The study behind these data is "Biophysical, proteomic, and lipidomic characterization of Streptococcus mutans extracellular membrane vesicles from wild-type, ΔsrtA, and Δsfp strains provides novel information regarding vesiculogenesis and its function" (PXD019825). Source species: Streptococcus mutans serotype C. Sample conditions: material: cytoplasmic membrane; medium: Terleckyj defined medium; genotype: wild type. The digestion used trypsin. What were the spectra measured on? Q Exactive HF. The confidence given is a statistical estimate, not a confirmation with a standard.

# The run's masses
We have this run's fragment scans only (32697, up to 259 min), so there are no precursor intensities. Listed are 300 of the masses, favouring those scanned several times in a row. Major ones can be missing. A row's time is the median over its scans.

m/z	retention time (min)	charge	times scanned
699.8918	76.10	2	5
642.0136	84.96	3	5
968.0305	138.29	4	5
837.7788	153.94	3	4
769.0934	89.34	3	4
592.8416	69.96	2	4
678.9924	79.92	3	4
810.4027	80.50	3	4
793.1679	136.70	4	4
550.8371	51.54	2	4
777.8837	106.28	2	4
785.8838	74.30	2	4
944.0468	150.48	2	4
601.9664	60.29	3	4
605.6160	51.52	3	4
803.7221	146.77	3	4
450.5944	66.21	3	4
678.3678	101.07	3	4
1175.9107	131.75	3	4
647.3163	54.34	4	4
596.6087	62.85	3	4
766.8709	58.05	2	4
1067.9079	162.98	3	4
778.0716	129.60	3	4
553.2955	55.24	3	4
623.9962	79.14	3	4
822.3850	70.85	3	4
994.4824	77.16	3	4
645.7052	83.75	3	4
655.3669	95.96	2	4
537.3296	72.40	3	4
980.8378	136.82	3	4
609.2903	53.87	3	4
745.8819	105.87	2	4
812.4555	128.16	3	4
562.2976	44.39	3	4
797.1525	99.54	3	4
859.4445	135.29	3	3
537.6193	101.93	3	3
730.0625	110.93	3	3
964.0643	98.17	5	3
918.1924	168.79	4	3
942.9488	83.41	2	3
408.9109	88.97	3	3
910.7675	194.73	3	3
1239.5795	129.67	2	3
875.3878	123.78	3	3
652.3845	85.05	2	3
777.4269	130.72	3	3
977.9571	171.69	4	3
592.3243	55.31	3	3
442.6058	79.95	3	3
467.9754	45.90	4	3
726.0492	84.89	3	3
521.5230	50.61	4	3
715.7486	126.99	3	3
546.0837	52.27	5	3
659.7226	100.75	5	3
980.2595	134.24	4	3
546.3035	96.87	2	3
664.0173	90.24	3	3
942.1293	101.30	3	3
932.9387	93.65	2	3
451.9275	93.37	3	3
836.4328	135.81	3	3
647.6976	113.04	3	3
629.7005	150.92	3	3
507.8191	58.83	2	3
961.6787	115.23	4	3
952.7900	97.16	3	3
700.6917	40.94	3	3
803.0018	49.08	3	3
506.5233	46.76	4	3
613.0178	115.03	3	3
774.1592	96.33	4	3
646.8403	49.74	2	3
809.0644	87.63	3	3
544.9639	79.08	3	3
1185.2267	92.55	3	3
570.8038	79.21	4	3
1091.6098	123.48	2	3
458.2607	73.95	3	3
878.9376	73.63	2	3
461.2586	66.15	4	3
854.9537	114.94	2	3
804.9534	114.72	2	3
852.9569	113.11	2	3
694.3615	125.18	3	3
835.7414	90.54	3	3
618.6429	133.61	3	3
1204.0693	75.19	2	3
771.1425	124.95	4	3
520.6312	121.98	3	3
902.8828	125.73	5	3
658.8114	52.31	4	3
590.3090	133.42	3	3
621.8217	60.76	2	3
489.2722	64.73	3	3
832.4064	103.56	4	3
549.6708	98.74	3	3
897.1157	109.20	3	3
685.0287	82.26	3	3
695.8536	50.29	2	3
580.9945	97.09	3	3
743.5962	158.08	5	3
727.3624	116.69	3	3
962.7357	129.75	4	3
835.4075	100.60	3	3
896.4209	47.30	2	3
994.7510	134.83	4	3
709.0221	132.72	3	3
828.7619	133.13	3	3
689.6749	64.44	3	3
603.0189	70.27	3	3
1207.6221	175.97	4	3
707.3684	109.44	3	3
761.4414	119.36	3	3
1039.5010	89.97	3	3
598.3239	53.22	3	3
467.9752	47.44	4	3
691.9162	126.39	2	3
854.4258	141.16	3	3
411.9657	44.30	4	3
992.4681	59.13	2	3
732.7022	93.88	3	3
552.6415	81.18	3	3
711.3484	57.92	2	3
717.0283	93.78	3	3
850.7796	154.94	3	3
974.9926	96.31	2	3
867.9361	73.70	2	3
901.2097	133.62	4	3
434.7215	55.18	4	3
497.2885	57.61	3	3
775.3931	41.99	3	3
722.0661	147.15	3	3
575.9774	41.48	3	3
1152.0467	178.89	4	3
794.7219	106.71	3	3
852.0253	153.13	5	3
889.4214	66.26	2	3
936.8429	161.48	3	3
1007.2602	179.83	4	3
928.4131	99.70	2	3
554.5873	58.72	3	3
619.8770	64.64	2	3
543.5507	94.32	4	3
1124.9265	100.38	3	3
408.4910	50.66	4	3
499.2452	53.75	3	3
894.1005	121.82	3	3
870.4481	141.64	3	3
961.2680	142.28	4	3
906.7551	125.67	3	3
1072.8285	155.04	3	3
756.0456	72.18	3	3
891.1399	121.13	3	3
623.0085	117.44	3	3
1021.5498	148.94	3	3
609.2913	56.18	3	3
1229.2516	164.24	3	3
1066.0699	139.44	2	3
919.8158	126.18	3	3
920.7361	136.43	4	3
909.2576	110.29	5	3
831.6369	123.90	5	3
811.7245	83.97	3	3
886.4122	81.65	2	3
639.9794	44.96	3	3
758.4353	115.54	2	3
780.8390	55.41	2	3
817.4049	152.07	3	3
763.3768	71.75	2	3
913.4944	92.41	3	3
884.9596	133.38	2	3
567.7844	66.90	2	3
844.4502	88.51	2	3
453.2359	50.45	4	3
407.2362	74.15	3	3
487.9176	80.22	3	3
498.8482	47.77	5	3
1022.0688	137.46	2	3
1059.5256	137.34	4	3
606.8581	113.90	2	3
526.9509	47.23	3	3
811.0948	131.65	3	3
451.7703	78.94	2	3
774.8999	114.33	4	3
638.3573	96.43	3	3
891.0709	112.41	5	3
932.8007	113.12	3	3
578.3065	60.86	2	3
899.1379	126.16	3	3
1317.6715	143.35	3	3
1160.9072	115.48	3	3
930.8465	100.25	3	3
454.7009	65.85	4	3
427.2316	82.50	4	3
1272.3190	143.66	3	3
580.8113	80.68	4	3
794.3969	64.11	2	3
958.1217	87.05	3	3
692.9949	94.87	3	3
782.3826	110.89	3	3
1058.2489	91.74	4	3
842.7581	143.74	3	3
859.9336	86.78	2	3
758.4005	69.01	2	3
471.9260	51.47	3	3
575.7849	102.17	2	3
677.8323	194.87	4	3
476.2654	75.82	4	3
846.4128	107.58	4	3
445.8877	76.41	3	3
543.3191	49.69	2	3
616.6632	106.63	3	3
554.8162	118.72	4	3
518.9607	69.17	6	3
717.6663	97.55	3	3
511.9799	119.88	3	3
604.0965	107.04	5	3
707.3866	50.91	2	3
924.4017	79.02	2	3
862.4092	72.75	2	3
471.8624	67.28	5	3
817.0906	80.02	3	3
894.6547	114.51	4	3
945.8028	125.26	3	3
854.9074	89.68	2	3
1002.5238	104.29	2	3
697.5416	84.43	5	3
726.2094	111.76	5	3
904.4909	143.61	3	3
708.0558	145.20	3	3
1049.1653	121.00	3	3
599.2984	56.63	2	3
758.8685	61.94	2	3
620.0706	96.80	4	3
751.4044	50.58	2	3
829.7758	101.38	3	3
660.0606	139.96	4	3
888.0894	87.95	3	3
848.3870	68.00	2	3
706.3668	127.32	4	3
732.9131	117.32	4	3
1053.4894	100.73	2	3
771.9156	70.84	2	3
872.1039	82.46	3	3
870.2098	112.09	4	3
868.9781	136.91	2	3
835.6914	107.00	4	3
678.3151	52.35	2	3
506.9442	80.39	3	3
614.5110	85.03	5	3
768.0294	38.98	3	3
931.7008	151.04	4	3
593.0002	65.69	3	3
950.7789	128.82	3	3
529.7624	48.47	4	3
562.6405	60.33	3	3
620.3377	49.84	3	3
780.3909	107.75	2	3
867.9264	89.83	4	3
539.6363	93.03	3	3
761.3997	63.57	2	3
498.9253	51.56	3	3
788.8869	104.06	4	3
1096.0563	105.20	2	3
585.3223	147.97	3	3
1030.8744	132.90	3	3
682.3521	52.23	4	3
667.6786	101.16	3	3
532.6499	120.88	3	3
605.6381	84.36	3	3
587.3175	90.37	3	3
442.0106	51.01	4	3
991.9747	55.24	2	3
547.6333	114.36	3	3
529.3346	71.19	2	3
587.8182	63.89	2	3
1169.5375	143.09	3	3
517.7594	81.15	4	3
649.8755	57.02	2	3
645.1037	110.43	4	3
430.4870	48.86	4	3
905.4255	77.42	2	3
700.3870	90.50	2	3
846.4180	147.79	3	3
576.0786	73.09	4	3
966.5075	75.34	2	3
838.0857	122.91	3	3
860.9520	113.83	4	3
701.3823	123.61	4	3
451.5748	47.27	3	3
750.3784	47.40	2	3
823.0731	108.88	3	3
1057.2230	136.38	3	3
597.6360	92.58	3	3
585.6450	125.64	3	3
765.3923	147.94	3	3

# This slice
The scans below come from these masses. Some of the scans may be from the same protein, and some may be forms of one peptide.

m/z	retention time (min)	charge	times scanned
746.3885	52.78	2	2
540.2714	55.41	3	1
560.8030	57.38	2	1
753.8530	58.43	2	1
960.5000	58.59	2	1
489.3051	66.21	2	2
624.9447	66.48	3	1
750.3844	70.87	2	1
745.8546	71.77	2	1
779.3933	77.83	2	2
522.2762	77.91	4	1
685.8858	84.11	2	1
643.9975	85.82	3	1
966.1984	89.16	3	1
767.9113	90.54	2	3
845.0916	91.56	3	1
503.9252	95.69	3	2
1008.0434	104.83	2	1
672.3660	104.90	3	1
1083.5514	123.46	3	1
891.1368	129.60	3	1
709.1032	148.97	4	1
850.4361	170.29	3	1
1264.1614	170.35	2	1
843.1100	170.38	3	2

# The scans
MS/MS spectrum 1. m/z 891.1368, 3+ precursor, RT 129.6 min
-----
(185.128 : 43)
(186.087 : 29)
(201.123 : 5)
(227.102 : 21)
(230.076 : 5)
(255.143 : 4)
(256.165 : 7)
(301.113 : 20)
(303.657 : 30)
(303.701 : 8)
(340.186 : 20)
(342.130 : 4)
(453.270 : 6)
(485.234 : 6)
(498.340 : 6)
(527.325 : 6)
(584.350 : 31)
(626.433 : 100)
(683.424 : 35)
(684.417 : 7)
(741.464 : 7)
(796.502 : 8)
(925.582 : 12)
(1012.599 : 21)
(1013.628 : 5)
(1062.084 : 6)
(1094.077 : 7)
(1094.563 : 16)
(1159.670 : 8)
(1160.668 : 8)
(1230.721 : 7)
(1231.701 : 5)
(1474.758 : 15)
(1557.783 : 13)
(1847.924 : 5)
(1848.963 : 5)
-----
Best hit: ALANDPEILLM[+15.9949]DEAFSALDPLIRK
Confidence: 0.90
Could also be: none close
Labelled peaks:
185.13	b2
186.09	int AN
227.10	int PE
230.08	int ND
256.17	b3
301.11	int AND
340.19	int PEI
342.13	int DPE
453.27	int PEIL
485.23	b5
626.43	y5
741.46	y6
925.58	y8
1012.60	y9
1062.08	y19-CH4SO++
1094.08	y19++
1159.67	y10
1160.67	y10 13C
1230.72	y11

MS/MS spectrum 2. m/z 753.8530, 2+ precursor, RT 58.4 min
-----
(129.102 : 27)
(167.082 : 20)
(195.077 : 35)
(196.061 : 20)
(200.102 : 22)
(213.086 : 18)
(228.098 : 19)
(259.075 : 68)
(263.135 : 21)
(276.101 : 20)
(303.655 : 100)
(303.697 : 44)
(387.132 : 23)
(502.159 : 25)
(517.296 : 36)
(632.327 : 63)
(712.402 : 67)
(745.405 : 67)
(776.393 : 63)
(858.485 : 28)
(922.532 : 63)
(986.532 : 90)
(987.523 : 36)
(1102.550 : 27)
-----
Best hit: EM[+15.9949]QDELLDLQEK
Confidence: 0.99
Could also be: none close
Labelled peaks:
129.10	y1-H2O
213.09	b2-CH4SO
259.08	b2-H2O
387.13	b3-H2O
502.16	b4-H2O
517.30	y4
632.33	y5
745.41	y6
858.49	y7
987.52	y8
1102.55	y9

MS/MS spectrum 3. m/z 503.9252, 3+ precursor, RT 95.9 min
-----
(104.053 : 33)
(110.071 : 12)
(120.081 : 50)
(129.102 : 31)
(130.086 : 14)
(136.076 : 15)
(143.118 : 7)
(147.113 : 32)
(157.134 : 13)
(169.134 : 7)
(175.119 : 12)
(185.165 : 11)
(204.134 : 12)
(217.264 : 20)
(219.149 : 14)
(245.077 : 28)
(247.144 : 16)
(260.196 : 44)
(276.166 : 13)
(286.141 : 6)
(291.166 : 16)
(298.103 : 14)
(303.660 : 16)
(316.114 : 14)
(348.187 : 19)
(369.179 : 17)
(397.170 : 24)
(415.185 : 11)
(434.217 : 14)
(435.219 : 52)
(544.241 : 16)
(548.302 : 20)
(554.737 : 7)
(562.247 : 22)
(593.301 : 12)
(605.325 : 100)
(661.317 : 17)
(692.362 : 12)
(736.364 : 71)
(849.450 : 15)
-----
Best hit: EGEVFVIMGLSGSGK
Confidence: 0.99
Could also be: none close
Labelled peaks:
104.05	Imm-M
120.08	Imm-F
129.10	y1-H2O
130.09	y1-NH3
147.11	y1
204.13	y2
219.15	int VF-CO
247.14	int VF
286.14	int GEV
291.17	y3
298.10	b3-H2O
316.11	b3
348.19	y4
397.17	b4-H2O
415.19	b4
435.22	y5
544.24	b5-H2O
548.30	y6
562.25	b5
605.33	y7
661.32	b6
736.36	y8
849.45	y9

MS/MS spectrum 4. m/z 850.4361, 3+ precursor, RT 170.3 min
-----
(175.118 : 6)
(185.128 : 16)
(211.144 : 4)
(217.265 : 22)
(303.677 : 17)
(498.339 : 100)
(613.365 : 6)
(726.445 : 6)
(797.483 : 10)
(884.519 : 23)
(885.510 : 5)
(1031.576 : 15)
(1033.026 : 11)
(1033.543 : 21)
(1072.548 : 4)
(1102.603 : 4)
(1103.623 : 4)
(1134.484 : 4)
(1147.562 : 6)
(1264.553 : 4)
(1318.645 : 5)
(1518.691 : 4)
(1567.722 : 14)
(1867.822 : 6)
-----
Best hit: ALANDPEILLMDEAFSALDPLIR, carrying a sodium ion in place of a proton (+21.982 Da) at an undetermined site
Confidence: 0.90
Could also be: none close
Labelled peaks:
175.12	y1
185.13	b2
211.14	int PL
498.34	y4
613.37	y5
726.45	y6
797.48	y7
884.52	y8
1031.58	y9
1033.03	y18++
1072.55	b10
1102.60	y10
1147.56	y20++
1318.65	b12
1518.69	b14

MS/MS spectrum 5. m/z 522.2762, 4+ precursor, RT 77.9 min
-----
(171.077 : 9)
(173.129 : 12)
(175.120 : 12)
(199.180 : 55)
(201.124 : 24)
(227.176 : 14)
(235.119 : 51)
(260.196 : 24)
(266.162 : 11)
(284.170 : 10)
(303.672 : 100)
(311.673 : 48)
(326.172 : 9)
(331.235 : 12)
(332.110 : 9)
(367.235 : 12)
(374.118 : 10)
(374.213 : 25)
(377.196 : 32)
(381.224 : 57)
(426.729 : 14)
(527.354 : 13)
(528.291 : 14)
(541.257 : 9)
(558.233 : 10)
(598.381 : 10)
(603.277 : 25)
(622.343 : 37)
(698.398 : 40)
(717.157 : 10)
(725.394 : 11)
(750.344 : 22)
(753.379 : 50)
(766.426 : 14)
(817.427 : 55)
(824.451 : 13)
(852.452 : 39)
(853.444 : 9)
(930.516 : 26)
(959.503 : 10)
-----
Best hit: RHTLNMVFQNFGLFPHK
Confidence: 0.99
Could also be: none close
Labelled peaks:
266.16	y2-H2O
284.17	y2
311.67	b5++
377.20	b6++
381.22	y3
426.73	b7++
528.29	y4
622.34	b5
698.40	y6
753.38	b6
824.45	a7
852.45	b7
853.44	b14++
959.50	y8

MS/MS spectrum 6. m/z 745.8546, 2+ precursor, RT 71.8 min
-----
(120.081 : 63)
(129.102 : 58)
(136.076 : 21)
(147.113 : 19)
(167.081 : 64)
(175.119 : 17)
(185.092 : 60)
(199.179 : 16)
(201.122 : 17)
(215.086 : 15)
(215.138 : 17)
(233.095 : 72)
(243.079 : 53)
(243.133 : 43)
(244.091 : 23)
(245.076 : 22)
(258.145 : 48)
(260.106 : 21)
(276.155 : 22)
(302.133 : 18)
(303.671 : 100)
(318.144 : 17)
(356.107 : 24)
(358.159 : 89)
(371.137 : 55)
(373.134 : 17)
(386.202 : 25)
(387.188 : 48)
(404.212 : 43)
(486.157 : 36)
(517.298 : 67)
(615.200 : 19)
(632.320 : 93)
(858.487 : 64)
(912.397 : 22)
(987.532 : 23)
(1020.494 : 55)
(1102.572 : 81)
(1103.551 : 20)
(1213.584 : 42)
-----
Against scan 2, the neutral mass is about 16.00 Da lighter. The peaks in common include that scan's y4, y5, y7, y8 and y9.
Best hit: EMQDELLDLQEK
Confidence: 0.99
Could also be: none close
Labelled peaks:
129.10	y1-H2O
147.11	y1
215.14	int EL-CO
233.10	a2
243.08	b2-H2O
243.13	int EL
244.09	int QD
245.08	int DE
258.15	y2-H2O
260.11	int MQ
276.16	y2
358.16	int DEL
371.14	b3-H2O
373.13	int QDE
386.20	y3-H2O
387.19	y3-NH3
404.21	y3
486.16	b4-H2O
517.30	y4
615.20	b5-H2O
632.32	y5
858.49	y7
987.53	y8
1102.57	y9
1213.58	y10-NH3

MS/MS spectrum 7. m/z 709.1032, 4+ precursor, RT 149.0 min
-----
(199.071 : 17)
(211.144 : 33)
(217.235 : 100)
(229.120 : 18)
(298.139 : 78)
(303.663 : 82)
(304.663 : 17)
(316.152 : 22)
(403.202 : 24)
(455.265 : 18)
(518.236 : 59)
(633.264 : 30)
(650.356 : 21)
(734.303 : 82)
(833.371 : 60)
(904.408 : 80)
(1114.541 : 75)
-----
Best hit: DTVITDIMPLIYDSAAPIAVTDDNNR
Confidence: 0.90
Could also be: none close
Labelled peaks:
199.07	b2-H2O
211.14	int PL
298.14	b3-H2O
316.15	b3
403.20	y3
455.27	int IMPL
518.24	y4
633.26	y5
734.30	y6
833.37	y7
904.41	y8
1114.54	y10

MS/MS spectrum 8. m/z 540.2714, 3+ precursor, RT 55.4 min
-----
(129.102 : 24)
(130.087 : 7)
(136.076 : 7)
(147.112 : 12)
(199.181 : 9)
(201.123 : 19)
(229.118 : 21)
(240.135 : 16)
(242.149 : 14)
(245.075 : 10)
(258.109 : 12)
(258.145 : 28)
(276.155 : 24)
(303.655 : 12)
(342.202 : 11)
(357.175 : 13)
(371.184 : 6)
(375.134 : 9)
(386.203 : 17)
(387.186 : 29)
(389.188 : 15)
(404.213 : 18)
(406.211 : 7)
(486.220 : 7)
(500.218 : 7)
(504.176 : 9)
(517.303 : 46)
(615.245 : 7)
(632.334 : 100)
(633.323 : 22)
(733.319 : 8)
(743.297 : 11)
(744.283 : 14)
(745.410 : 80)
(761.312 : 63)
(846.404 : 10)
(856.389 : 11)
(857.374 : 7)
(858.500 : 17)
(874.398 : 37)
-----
Relative to scan 6, this peptide measures about 128.10 Da heavier. Recurring here: that scan's y1, y2, y3, y4, y5 and y7.
Best hit: KEMQDELLDLQEK
Confidence: 0.99
Could also be: none close
Labelled peaks:
129.10	y1-H2O
130.09	y1-NH3
147.11	y1
201.12	int LD-CO
229.12	int LD
240.14	b2-H2O
242.15	int LQ
245.08	int DE
258.11	int QE
258.15	b2
276.16	y2
342.20	int LLD
357.18	int DLQ
375.13	int MQD
386.20	y3-H2O
387.19	y3-NH3
389.19	b3
404.21	y3
486.22	int QDEL
500.22	b4-NH3
504.18	int EMQD
517.30	y4
615.25	b5-NH3
632.33	y5
733.32	a6
743.30	b6-H2O
744.28	b6-NH3
745.41	y6
761.31	b6
846.40	a7
856.39	b7-H2O
857.37	b7-NH3
858.50	y7
874.40	b7

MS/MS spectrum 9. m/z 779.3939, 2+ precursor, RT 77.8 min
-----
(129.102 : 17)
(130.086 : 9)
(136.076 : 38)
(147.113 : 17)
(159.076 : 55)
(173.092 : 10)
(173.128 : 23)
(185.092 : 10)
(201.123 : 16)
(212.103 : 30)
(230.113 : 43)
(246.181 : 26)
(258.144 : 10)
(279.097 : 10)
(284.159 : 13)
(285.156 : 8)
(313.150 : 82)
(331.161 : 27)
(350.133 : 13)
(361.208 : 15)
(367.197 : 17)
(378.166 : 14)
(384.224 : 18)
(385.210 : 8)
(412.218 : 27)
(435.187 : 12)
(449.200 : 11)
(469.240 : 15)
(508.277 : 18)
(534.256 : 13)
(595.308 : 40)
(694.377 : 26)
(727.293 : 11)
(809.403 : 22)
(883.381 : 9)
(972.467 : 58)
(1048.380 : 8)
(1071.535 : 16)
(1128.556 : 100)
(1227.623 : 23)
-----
Best hit: TGATVGVYDVSFDVK
Confidence: 0.99
Could also be: none close
Labelled peaks:
129.10	y1-H2O
130.09	y1-NH3
136.08	Imm-Y
147.11	y1
159.08	b2
173.09	int AT
173.13	int TV-CO
201.12	int TV
212.10	b3-H2O
230.11	b3
246.18	y2
258.14	int TVG
279.10	int YD
313.15	b4-H2O
331.16	b4
350.13	int SFD
361.21	y3
378.17	int VYD
412.22	b5-H2O
435.19	int GVYD
449.20	int DVSF
469.24	b6-H2O
508.28	y4
595.31	y5
694.38	y6
809.40	y7
972.47	y8
1071.54	y9
1128.56	y10
1227.62	y11

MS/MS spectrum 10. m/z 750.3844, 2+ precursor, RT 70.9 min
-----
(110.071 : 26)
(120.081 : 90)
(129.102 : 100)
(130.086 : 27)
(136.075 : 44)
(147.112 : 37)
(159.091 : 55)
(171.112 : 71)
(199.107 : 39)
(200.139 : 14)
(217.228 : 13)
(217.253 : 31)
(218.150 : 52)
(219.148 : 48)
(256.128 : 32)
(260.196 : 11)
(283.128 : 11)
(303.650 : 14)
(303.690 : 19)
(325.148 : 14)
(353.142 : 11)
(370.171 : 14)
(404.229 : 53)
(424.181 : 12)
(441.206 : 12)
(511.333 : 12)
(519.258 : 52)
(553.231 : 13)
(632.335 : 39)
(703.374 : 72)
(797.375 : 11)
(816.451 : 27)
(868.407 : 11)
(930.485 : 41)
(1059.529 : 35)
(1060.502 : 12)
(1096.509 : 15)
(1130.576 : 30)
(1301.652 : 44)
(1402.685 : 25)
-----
Best hit: PTGNAENIALDWAK
Confidence: 0.90
Could also be: none close
Labelled peaks:
129.10	y1-H2O
130.09	y1-NH3
147.11	y1
159.09	Imm-W
171.11	a2
199.11	b2
200.14	y2-H2O
218.15	y2
256.13	b3
353.14	b4-NH3
370.17	b4
404.23	y3
424.18	b5-NH3
441.21	b5
519.26	y4
553.23	b6-NH3
632.34	y5
703.37	y6
797.38	b8
816.45	y7
868.41	b9
930.49	y8
1059.53	y9
1096.51	b11
1130.58	y10
1301.65	y12
1402.69	y13

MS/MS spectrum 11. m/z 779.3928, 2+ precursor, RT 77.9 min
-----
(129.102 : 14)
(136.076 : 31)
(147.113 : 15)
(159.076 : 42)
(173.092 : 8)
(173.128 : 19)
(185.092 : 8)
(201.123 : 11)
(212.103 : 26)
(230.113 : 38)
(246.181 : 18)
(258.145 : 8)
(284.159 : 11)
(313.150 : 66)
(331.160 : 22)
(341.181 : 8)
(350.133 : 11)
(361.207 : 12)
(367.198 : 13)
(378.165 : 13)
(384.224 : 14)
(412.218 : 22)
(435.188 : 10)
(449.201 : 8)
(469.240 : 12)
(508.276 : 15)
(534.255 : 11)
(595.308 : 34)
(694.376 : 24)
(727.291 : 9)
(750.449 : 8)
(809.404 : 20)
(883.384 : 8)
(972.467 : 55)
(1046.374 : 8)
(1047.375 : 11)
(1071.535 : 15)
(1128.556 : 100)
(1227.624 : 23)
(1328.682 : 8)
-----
Same precursor as scan 9 and at about the same time. Shared peaks include that scan's y4, y5, y6, y7, y8, y9, y10 and y11.
Best hit: TGATVGVYDVSFDVK
Confidence: 0.99
Could also be: none close
Labelled peaks:
129.10	y1-H2O
136.08	Imm-Y
147.11	y1
159.08	b2
173.09	int AT
173.13	int TV-CO
201.12	int TV
212.10	b3-H2O
230.11	b3
246.18	y2
258.15	int TVG
313.15	b4-H2O
331.16	b4
350.13	int SFD
361.21	y3
378.17	int VYD
412.22	b5-H2O
435.19	int GVYD
449.20	int DVSF
469.24	b6-H2O
508.28	y4
595.31	y5
694.38	y6
809.40	y7
972.47	y8
1071.54	y9
1128.56	y10
1227.62	y11
1328.68	y12

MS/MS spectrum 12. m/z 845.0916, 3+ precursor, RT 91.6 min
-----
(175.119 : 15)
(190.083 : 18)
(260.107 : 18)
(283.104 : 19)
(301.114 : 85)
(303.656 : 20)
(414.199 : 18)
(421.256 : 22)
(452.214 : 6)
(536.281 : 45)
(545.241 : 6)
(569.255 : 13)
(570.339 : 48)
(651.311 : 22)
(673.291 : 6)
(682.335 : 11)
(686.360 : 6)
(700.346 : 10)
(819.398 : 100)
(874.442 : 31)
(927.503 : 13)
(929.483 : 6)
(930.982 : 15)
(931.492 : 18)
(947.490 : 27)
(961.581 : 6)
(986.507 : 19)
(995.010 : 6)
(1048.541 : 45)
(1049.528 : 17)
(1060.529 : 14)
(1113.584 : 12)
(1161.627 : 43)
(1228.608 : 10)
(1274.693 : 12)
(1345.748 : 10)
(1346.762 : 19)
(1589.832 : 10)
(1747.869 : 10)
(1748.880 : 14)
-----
Best hit: DGQIMQIGTGEEILTKPAN[+0.9840]DFVR
Confidence: 0.99
Could also be: none close
Labelled peaks:
175.12	y1
260.11	int MQ
283.10	b3-H2O
301.11	b3
414.20	b4
421.26	y3
536.28	y4
545.24	b5
651.31	y5
673.29	b6
819.40	y7
874.44	y16++
929.48	y8-H2O
930.98	y17++
931.49	y17++ 13C
947.49	y8
986.51	y18-NH3++
995.01	y18++
1048.54	y9
1060.53	y19++
1161.63	y10
1274.69	y11
1589.83	y14
1747.87	y16
1748.88	y16 13C

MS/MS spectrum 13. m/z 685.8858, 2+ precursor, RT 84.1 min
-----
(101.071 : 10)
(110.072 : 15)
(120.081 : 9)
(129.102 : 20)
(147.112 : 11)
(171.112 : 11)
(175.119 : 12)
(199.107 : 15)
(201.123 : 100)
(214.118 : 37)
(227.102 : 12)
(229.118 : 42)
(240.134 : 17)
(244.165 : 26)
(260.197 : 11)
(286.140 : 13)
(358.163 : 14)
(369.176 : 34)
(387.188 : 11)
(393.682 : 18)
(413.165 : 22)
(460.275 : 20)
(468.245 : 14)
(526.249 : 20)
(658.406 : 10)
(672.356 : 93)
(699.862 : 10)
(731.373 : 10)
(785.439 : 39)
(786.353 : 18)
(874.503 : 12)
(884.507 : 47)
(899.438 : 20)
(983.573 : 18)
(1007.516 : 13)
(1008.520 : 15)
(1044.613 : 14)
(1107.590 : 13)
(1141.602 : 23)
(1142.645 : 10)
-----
Best hit: DIGTVVLPDAELK with an M+1 precursor
Confidence: 0.90
Could also be: none close
Labelled peaks:
129.10	y1-H2O
147.11	y1
171.11	int IG
201.12	a2
229.12	b2
260.20	y2
286.14	b3
369.18	b4-H2O
387.19	b4
413.17	int PDAE
460.28	y4
468.25	b5-H2O
526.25	int PDAEL
672.36	y6
785.44	y7
884.51	y8
983.57	y9

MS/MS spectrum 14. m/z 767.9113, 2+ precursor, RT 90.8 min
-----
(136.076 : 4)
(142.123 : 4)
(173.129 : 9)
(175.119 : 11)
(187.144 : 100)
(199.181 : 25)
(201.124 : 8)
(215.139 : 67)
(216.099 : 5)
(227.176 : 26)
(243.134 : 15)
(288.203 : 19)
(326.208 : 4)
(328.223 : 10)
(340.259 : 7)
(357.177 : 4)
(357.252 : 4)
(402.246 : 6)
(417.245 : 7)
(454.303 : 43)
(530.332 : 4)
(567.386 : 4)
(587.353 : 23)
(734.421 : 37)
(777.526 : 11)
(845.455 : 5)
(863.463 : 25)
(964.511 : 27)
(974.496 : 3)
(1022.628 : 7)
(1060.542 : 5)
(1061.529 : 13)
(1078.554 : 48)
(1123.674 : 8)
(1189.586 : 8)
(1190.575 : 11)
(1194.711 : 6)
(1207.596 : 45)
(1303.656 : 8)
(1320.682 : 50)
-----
Best hit: TILENTEFGLELR
Confidence: 0.99
Could also be: none close
Labelled peaks:
175.12	y1
187.14	a2
199.18	int IL-CO
215.14	b2
216.10	int NT
227.18	int IL
243.13	int LE
288.20	y2
328.22	b3
357.18	int LEN
417.25	y3
530.33	y4
587.35	y5
734.42	y6
845.46	y7-H2O
863.46	y7
964.51	y8
1060.54	y9-H2O
1061.53	y9-NH3
1078.55	y9
1189.59	y10-H2O
1190.58	y10-NH3
1207.60	y10
1303.66	y11-NH3
1320.68	y11

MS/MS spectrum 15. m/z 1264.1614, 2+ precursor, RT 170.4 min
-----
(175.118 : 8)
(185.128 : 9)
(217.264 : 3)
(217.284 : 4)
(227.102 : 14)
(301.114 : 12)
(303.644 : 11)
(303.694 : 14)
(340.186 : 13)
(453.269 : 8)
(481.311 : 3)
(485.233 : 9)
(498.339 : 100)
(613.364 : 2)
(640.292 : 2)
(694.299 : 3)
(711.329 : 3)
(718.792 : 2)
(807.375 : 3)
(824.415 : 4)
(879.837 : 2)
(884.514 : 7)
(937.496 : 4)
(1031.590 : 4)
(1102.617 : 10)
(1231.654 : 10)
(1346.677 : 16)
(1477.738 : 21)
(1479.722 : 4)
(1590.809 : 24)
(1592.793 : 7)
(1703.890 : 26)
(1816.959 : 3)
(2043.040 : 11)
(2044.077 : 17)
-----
Against scan 4, this peptide measures about 21.98 Da lighter. Recurring here: that scan's b2, y1, y4, y5, y8, y9 and y10.
Best hit: ALANDPEILLMDEAFSALDPLIR
Confidence: 0.99
Could also be: none close
Labelled peaks:
175.12	y1
185.13	b2
227.10	int PE
301.11	int AND
340.19	int PEI
453.27	int PEIL
481.31	y4-NH3
485.23	b5
498.34	y4
613.36	y5
694.30	b7-NH3
711.33	b7
807.38	b8-NH3
824.42	b8
884.51	y8
937.50	b9
1031.59	y9
1102.62	y10
1231.65	y11
1346.68	y12
1477.74	y13
1479.72	b14-NH3
1590.81	y14
1703.89	y15
1816.96	y16

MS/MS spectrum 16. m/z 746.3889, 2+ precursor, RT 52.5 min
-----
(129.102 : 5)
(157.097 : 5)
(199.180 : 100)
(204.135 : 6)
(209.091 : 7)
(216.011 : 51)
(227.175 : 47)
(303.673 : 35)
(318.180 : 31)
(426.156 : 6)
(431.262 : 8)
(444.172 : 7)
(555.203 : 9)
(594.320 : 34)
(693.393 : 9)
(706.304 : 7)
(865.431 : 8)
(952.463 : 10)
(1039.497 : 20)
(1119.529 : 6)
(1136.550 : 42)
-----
Best hit: LIEPSSGDVYINGK
Confidence: 0.99
Could also be: none close
Labelled peaks:
129.10	y1-H2O
199.18	a2
204.14	y2
227.18	b2
318.18	y3
431.26	y4
444.17	int PSSGD
594.32	y5
693.39	y6
865.43	y8
952.46	y9
1039.50	y10
1119.53	y11-NH3
1136.55	y11

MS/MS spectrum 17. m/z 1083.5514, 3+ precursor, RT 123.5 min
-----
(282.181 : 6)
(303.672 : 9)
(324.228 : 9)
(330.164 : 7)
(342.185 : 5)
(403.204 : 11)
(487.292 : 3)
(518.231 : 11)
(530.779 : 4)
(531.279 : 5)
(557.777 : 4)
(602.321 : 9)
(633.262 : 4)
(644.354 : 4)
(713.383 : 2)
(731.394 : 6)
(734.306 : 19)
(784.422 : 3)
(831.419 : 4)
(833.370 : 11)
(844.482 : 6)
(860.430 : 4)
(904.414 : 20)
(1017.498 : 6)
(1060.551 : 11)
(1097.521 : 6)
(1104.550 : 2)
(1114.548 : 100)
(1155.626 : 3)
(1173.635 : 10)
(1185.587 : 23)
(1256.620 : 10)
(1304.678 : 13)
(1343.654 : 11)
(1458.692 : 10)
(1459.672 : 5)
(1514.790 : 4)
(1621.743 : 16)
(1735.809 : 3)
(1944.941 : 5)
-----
Relative to scan 7, the neutral mass is about 415.25 Da heavier. Shared peaks include scan 7's y3, y4, y5, y6, y7, y8 and y10. Shifted by that mass: scan 7's b3 to 731.39 (b7 here).
Best hit: TVSKDTVITDIMPLIYDSAAPIAVTDDNNR
Confidence: 0.99
Could also be: none close
Labelled peaks:
282.18	int API
324.23	int PLI
330.16	int ITD
342.19	int IMP
403.20	y3
487.29	int PLIY
518.23	y4
530.78	b10++
531.28	b5
557.78	y10++
602.32	int PLIYD
633.26	y5
713.38	b7-H2O
731.39	b7
734.31	y6
833.37	y7
844.48	b8
904.41	y8
1017.50	y9
1060.55	b10
1097.52	y10-NH3
1114.55	y10
1155.63	b11-H2O
1173.64	b11
1185.59	y11
1256.62	y12
1304.68	b12
1343.65	y13
1458.69	y14
1621.74	y15

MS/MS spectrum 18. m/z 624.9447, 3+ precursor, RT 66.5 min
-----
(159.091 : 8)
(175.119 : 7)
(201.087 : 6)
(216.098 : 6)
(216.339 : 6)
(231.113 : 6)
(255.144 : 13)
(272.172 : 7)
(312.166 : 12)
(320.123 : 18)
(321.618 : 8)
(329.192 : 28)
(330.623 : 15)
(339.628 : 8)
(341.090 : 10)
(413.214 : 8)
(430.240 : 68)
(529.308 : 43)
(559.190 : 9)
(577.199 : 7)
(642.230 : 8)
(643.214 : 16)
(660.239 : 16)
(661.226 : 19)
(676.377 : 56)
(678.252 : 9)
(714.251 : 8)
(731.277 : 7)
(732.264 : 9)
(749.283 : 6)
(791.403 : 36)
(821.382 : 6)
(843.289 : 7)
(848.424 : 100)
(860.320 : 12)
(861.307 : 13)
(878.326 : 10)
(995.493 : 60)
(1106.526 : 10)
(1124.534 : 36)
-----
Best hit: QSC[+57.0215]SNTAEFGDFVTGPR
Confidence: 0.99
Could also be: none close
Labelled peaks:
175.12	y1
201.09	int AE
216.10	b2
255.14	y2-NH3
272.17	y2
312.17	y3-NH3
320.12	int FGD
329.19	y3
413.21	y4-NH3
430.24	y4
529.31	y5
559.19	b5-H2O
577.20	b5
660.24	b6-H2O
661.23	b6-NH3
676.38	y6
678.25	b6
731.28	b7-H2O
732.26	b7-NH3
749.28	b7
791.40	y7
848.42	y8
860.32	b8-H2O
861.31	b8-NH3
878.33	b8
995.49	y9
1106.53	y10-H2O
1124.53	y10

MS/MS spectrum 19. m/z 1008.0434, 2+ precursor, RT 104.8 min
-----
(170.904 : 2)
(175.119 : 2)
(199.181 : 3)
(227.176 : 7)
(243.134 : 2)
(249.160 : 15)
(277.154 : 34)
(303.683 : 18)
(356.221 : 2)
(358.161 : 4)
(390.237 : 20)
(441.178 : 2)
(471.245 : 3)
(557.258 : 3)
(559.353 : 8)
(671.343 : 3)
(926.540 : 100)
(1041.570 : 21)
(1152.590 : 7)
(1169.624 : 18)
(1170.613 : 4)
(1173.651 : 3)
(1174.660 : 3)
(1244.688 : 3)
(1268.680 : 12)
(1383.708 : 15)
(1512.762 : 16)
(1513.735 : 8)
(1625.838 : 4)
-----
Best hit: YLLLEDVQDPGNVGTIIR
Confidence: 0.99
Could also be: none close
Labelled peaks:
175.12	y1
199.18	int LL-CO
227.18	int LL
243.13	int LE
249.16	a2
277.15	b2
358.16	int LED
390.24	b3
471.25	int LLED
559.35	y5
926.54	y9
1041.57	y10
1152.59	y11-NH3
1169.62	y11
1268.68	y12
1383.71	y13
1512.76	y14
1513.74	b14
1625.84	y15

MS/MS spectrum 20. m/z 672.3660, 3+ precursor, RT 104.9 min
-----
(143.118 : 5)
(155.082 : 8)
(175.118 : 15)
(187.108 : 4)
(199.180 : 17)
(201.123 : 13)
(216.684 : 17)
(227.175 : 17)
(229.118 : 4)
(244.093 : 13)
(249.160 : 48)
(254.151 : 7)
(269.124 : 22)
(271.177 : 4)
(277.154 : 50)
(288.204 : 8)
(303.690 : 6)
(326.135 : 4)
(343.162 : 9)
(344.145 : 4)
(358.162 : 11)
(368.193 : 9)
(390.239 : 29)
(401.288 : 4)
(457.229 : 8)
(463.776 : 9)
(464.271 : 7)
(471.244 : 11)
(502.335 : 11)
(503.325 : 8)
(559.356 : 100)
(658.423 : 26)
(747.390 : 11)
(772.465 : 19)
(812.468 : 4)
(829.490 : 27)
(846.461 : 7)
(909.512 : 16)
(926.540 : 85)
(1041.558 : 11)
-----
The same neutral mass as scan 19, at another charge and at about the same time. Shared peaks include scan 19's b2, b3, y1, y5, y9 and y10.
Best hit: YLLLEDVQDPGNVGTIIR
Confidence: 0.99
Could also be: none close
Labelled peaks:
155.08	int PG
175.12	y1
199.18	int LL-CO
227.18	int LL
244.09	int QD
249.16	a2
269.12	int PGN
271.18	y2-NH3
277.15	b2
288.20	y2
326.14	int EDV-H2O
343.16	int DVQ
344.15	int EDV
358.16	int LED
368.19	int PGNV
390.24	b3
401.29	y3
457.23	int LEDV
463.78	y9++
471.24	int LLED
502.34	y4
503.33	b4
559.36	y5
658.42	y6
747.39	b6
772.47	y7
812.47	y8-NH3
829.49	y8
846.46	b7
909.51	y9-NH3
926.54	y9
1041.56	y10

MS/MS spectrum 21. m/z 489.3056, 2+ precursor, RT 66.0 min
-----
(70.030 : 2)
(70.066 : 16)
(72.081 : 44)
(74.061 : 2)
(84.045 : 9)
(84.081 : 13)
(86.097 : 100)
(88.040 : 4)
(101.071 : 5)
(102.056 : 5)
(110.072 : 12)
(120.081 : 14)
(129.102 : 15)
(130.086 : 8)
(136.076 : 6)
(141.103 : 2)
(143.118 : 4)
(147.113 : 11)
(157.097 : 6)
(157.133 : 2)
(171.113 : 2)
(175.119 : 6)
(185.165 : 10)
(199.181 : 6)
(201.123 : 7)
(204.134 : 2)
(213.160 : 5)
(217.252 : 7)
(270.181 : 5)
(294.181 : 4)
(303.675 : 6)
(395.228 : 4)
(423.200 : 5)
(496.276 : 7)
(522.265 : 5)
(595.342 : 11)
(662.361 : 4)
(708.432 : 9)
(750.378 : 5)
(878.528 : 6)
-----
Best hit: VGLLVTTFK
Confidence: 0.99
Could also be: none close
Labelled peaks:
72.08	Imm-V
74.06	Imm-T
84.08	Imm-K-NH3
86.10	Imm-L/I
120.08	Imm-F
129.10	a2
130.09	y1-NH3
143.12	int GL-CO
147.11	y1
157.10	b2
171.11	int GL
185.17	int LV-CO
201.12	int VT
213.16	int LV
270.18	b3
294.18	y2
395.23	y3
496.28	y4
595.34	y5
708.43	y6
878.53	y8

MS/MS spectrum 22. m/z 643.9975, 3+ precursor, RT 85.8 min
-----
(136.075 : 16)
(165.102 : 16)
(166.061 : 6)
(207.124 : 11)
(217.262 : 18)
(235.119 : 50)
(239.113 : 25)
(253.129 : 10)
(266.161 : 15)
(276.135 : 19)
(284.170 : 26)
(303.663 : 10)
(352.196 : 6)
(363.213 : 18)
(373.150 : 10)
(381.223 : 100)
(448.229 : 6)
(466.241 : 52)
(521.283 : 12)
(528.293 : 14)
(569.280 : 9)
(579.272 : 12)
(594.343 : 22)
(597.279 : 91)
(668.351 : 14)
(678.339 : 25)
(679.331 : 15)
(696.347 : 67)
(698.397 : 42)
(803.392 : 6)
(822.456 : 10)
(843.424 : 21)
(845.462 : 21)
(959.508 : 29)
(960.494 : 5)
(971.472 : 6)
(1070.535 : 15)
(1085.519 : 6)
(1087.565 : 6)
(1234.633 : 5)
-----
Relative to scan 5, this peptide measures about 156.11 Da lighter. The peaks in common include that scan's y2, y3, y4, y6 and y8. Shifted by that mass: that scan's b5 to 466.24 (b4 here), b6 to 597.28 (b5 here), b7 to 696.35 (b6 here).
Best hit: HTLNMVFQNFGLFPHK
Confidence: 0.99
Could also be: none close
Labelled peaks:
207.12	int PH-CO
235.12	int PH
239.11	b2
266.16	y2-H2O
276.14	int FQ
284.17	y2
352.20	b3
363.21	y3-H2O
381.22	y3
448.23	b4-H2O
466.24	b4
528.29	y4
569.28	a5
579.27	b5-H2O
597.28	b5
668.35	a6
678.34	b6-H2O
696.35	b6
698.40	y6
843.42	b7
845.46	y7
959.51	y8
971.47	b8
1070.54	y9-NH3
1085.52	b9
1087.57	y9
1234.63	y10

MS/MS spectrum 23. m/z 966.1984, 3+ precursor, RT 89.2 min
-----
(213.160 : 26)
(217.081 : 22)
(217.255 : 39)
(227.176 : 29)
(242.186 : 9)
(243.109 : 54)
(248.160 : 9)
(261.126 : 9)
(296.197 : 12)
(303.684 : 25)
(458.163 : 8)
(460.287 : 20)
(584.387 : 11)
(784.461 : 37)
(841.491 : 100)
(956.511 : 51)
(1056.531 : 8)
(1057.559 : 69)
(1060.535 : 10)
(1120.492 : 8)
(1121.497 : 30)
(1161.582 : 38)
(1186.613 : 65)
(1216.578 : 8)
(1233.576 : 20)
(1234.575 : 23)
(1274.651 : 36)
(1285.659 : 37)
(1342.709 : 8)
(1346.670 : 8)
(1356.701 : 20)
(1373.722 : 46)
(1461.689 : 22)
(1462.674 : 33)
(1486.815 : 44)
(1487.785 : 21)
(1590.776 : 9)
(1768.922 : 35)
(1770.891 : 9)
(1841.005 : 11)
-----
Best hit: VLTAQNIM[+15.9949]IKPLTTAVETDGPQVALTR
Confidence: 0.90
Could also be: none close
Labelled peaks:
213.16	b2
217.08	int TD
242.19	int IK
243.11	int QN
261.13	int IM[+15.9949]
296.20	b3-H2O
460.29	y4
784.46	y7
841.49	y8
956.51	y9
1057.56	y10
1186.61	y11
1285.66	y12
1342.71	y25++
1356.70	y13
1768.92	y17

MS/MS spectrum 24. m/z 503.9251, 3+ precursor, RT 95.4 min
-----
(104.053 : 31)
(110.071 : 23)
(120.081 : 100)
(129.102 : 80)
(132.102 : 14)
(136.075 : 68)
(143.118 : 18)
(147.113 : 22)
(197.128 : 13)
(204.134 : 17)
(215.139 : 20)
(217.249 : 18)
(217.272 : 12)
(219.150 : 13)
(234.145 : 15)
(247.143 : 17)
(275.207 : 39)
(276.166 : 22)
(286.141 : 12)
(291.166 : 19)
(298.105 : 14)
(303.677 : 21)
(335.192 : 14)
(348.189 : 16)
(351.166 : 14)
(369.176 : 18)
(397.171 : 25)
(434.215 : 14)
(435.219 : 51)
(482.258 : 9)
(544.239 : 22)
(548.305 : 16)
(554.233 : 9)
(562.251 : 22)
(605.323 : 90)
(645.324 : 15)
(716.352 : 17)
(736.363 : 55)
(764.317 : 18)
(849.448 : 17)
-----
The same precursor as scan 3. Shared peaks include that scan's y2, y3, y4, y5, y6, y7, y8 and y9.
Best hit: EGEVFVIMGLSGSGK
Confidence: 0.99
Could also be: none close
Labelled peaks:
104.05	Imm-M
120.08	Imm-F
129.10	y1-H2O
147.11	y1
204.13	y2
219.15	int VF-CO
247.14	int VF
286.14	int GEV
291.17	y3
298.11	b3-H2O
348.19	y4
397.17	b4-H2O
435.22	y5
544.24	b5-H2O
548.31	y6
562.25	b5
605.32	y7
736.36	y8
849.45	y9

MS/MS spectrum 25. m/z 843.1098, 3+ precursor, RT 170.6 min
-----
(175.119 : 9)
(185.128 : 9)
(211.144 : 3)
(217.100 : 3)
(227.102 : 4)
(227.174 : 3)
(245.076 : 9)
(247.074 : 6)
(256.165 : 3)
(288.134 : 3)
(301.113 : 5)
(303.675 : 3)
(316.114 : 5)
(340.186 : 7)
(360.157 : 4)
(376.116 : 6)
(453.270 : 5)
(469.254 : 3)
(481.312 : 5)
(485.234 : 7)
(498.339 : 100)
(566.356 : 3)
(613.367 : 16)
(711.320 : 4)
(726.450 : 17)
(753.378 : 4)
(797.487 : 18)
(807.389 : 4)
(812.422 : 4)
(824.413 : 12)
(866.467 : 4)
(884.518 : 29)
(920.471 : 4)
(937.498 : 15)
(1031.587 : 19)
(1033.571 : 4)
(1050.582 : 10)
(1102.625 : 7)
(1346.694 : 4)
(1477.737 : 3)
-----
The same neutral mass as scan 15, in a different charge state and at about the same time. Recurring here: that scan's y1, y4, y5, y8, y9, y10, y12 and y13.
Best hit: ALANDPEILLMDEAFSALDPLIR
Confidence: 0.99
Could also be: none close
Labelled peaks:
175.12	y1
185.13	b2
211.14	int PL
227.10	int PE
227.17	int IL
245.08	int DE
247.07	int MD
256.17	b3
301.11	int AND
316.11	int DEA
340.19	int PEI
360.16	int LMD
376.12	int MDE
453.27	int PEIL
481.31	y4-NH3
485.23	b5
498.34	y4
566.36	int PEILL
613.37	y5
726.45	y6
797.49	y7
807.39	b8-NH3
824.41	b8
884.52	y8
920.47	b9-NH3
937.50	b9
1031.59	y9
1050.58	b10
1102.63	y10
1346.69	y12
1477.74	y13

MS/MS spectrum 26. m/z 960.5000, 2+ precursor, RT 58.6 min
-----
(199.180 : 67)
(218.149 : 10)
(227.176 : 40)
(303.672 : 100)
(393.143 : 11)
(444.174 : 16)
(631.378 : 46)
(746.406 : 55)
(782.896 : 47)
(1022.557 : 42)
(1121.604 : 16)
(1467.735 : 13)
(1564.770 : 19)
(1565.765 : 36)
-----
Relative to scan 16, the neutral mass is about 428.22 Da heavier. Shared peaks include scan 16's b2. Shifted by that mass: that scan's y3 to 746.41 (y7 here), y5 to 1022.56 (y9 here), y10 to 1467.74 (y14 here).
Best hit: LIEPSSGDVYIN[+0.9840]GKDIAK
Confidence: 0.90
Could also be: none close
Labelled peaks:
199.18	a2
218.15	y2
227.18	b2
444.17	int PSSGD
631.38	y6
746.41	y7
782.90	y15++
1022.56	y9
1467.74	y14

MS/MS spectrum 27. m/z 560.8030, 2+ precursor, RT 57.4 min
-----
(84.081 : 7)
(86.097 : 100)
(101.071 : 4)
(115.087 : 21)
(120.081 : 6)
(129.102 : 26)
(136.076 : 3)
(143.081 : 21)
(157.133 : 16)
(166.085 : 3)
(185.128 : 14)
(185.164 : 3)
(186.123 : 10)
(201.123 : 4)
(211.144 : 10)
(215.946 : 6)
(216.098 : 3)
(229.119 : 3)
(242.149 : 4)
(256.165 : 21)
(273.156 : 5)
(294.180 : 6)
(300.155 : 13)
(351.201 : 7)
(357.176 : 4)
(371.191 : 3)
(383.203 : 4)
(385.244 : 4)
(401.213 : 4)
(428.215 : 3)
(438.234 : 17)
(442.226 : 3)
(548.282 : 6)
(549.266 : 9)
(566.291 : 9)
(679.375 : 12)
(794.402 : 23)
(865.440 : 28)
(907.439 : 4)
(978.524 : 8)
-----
Best hit: AALADIQSGKF
Confidence: 0.99
Could also be: none close
Labelled peaks:
84.08	Imm-K-NH3
86.10	Imm-L/I
101.07	Imm-Q
115.09	a2
120.08	Imm-F
143.08	b2
157.13	int AL-CO
166.09	y1
185.13	int AL
186.12	int GK
201.12	int DI-CO
216.10	int QS
229.12	int DI
242.15	int IQ
256.17	b3
273.16	int SGK
294.18	y2
300.16	int LAD
351.20	y3
357.18	int DIQ
371.19	int ALAD
401.21	int QSGK
428.22	int ADIQ
438.23	y4
442.23	b5
548.28	y5-H2O
549.27	y5-NH3
566.29	y5
679.38	y6
794.40	y7
865.44	y8
978.52	y9

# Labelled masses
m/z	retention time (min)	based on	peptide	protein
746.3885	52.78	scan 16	LIEPSSGDVYINGK	Quaternary amine transport ATP-binding protein (A0AAX1K3U8)
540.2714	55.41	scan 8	KEMQDELLDLQEK	Quaternary amine transport ATP-binding protein (A0AAX1K3U8)
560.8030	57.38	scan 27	AALADIQSGKF	ilvC
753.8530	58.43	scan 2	EM[+15.9949]QDELLDLQEK	Quaternary amine transport ATP-binding protein (A0AAX1K3U8)
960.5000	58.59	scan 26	LIEPSSGDVYIN[+0.9840]GKDIAK	Quaternary amine transport ATP-binding protein (A0AAX1K3U8)
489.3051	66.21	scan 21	VGLLVTTFK	ilvC
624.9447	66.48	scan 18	QSC[+57.0215]SNTAEFGDFVTGPR	ilvC
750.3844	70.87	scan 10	PTGNAENIALDWAK	ilvC
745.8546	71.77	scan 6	EMQDELLDLQEK	Quaternary amine transport ATP-binding protein (A0AAX1K3U8)
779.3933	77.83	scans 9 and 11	TGATVGVYDVSFDVK	Quaternary amine transport ATP-binding protein (A0AAX1K3U8)
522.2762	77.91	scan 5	RHTLNMVFQNFGLFPHK	Quaternary amine transport ATP-binding protein (A0AAX1K3U8)
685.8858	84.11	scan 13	DIGTVVLPDAELK with an M+1 precursor	cmk
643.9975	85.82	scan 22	HTLNMVFQNFGLFPHK	Quaternary amine transport ATP-binding protein (A0AAX1K3U8)
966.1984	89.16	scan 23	VLTAQNIM[+15.9949]IKPLTTAVETDGPQVALTR	Quaternary amine transport ATP-binding protein (A0AAX1K3U8)
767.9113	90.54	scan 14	TILENTEFGLELR	Quaternary amine transport ATP-binding protein (A0AAX1K3U8)
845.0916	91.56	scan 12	DGQIMQIGTGEEILTKPAN[+0.9840]DFVR	Quaternary amine transport ATP-binding protein (A0AAX1K3U8)
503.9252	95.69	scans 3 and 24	EGEVFVIMGLSGSGK	Quaternary amine transport ATP-binding protein (A0AAX1K3U8)
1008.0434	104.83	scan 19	YLLLEDVQDPGNVGTIIR	RNA methyltransferase (A0AAX1K2E2)
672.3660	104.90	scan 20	YLLLEDVQDPGNVGTIIR	RNA methyltransferase (A0AAX1K2E2)
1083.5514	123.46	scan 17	TVSKDTVITDIMPLIYDSAAPIAVTDDNNR	Quaternary amine transport ATP-binding protein (A0AAX1K3U8)
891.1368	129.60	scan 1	ALANDPEILLM[+15.9949]DEAFSALDPLIRK	Quaternary amine transport ATP-binding protein (A0AAX1K3U8)
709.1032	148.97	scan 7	DTVITDIMPLIYDSAAPIAVTDDNNR	Quaternary amine transport ATP-binding protein (A0AAX1K3U8)
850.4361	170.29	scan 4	ALANDPEILLMDEAFSALDPLIR + a sodium ion in place of a proton (+21.982 Da) (site open)	Quaternary amine transport ATP-binding protein (A0AAX1K3U8)
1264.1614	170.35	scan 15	ALANDPEILLMDEAFSALDPLIR	Quaternary amine transport ATP-binding protein (A0AAX1K3U8)
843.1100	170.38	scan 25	ALANDPEILLMDEAFSALDPLIR	Quaternary amine transport ATP-binding protein (A0AAX1K3U8)

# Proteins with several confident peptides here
- Scans 1, 2, 3, 4, 5, 6, 7, 8, 9, 11, 12, 14, 15, 16, 17, 22, 23, 24, 25 and 26: 15 peptides of Quaternary amine transport ATP-binding protein (IGS65_002935, A0AAX1K3U8). These scans cover residues 37-66, 76-93, 104-133, 177-212, 239-261, 272-298 and 345-374 of its 402 residues.
- Scans 10, 18, 21 and 27: 4 peptides of Ketol-acid reductoisomerase (NADP(+)) (ilvC, Q8DW43). These scans cover residues 157-170, 177-185, 249-265 and 277-287 of its 340 residues.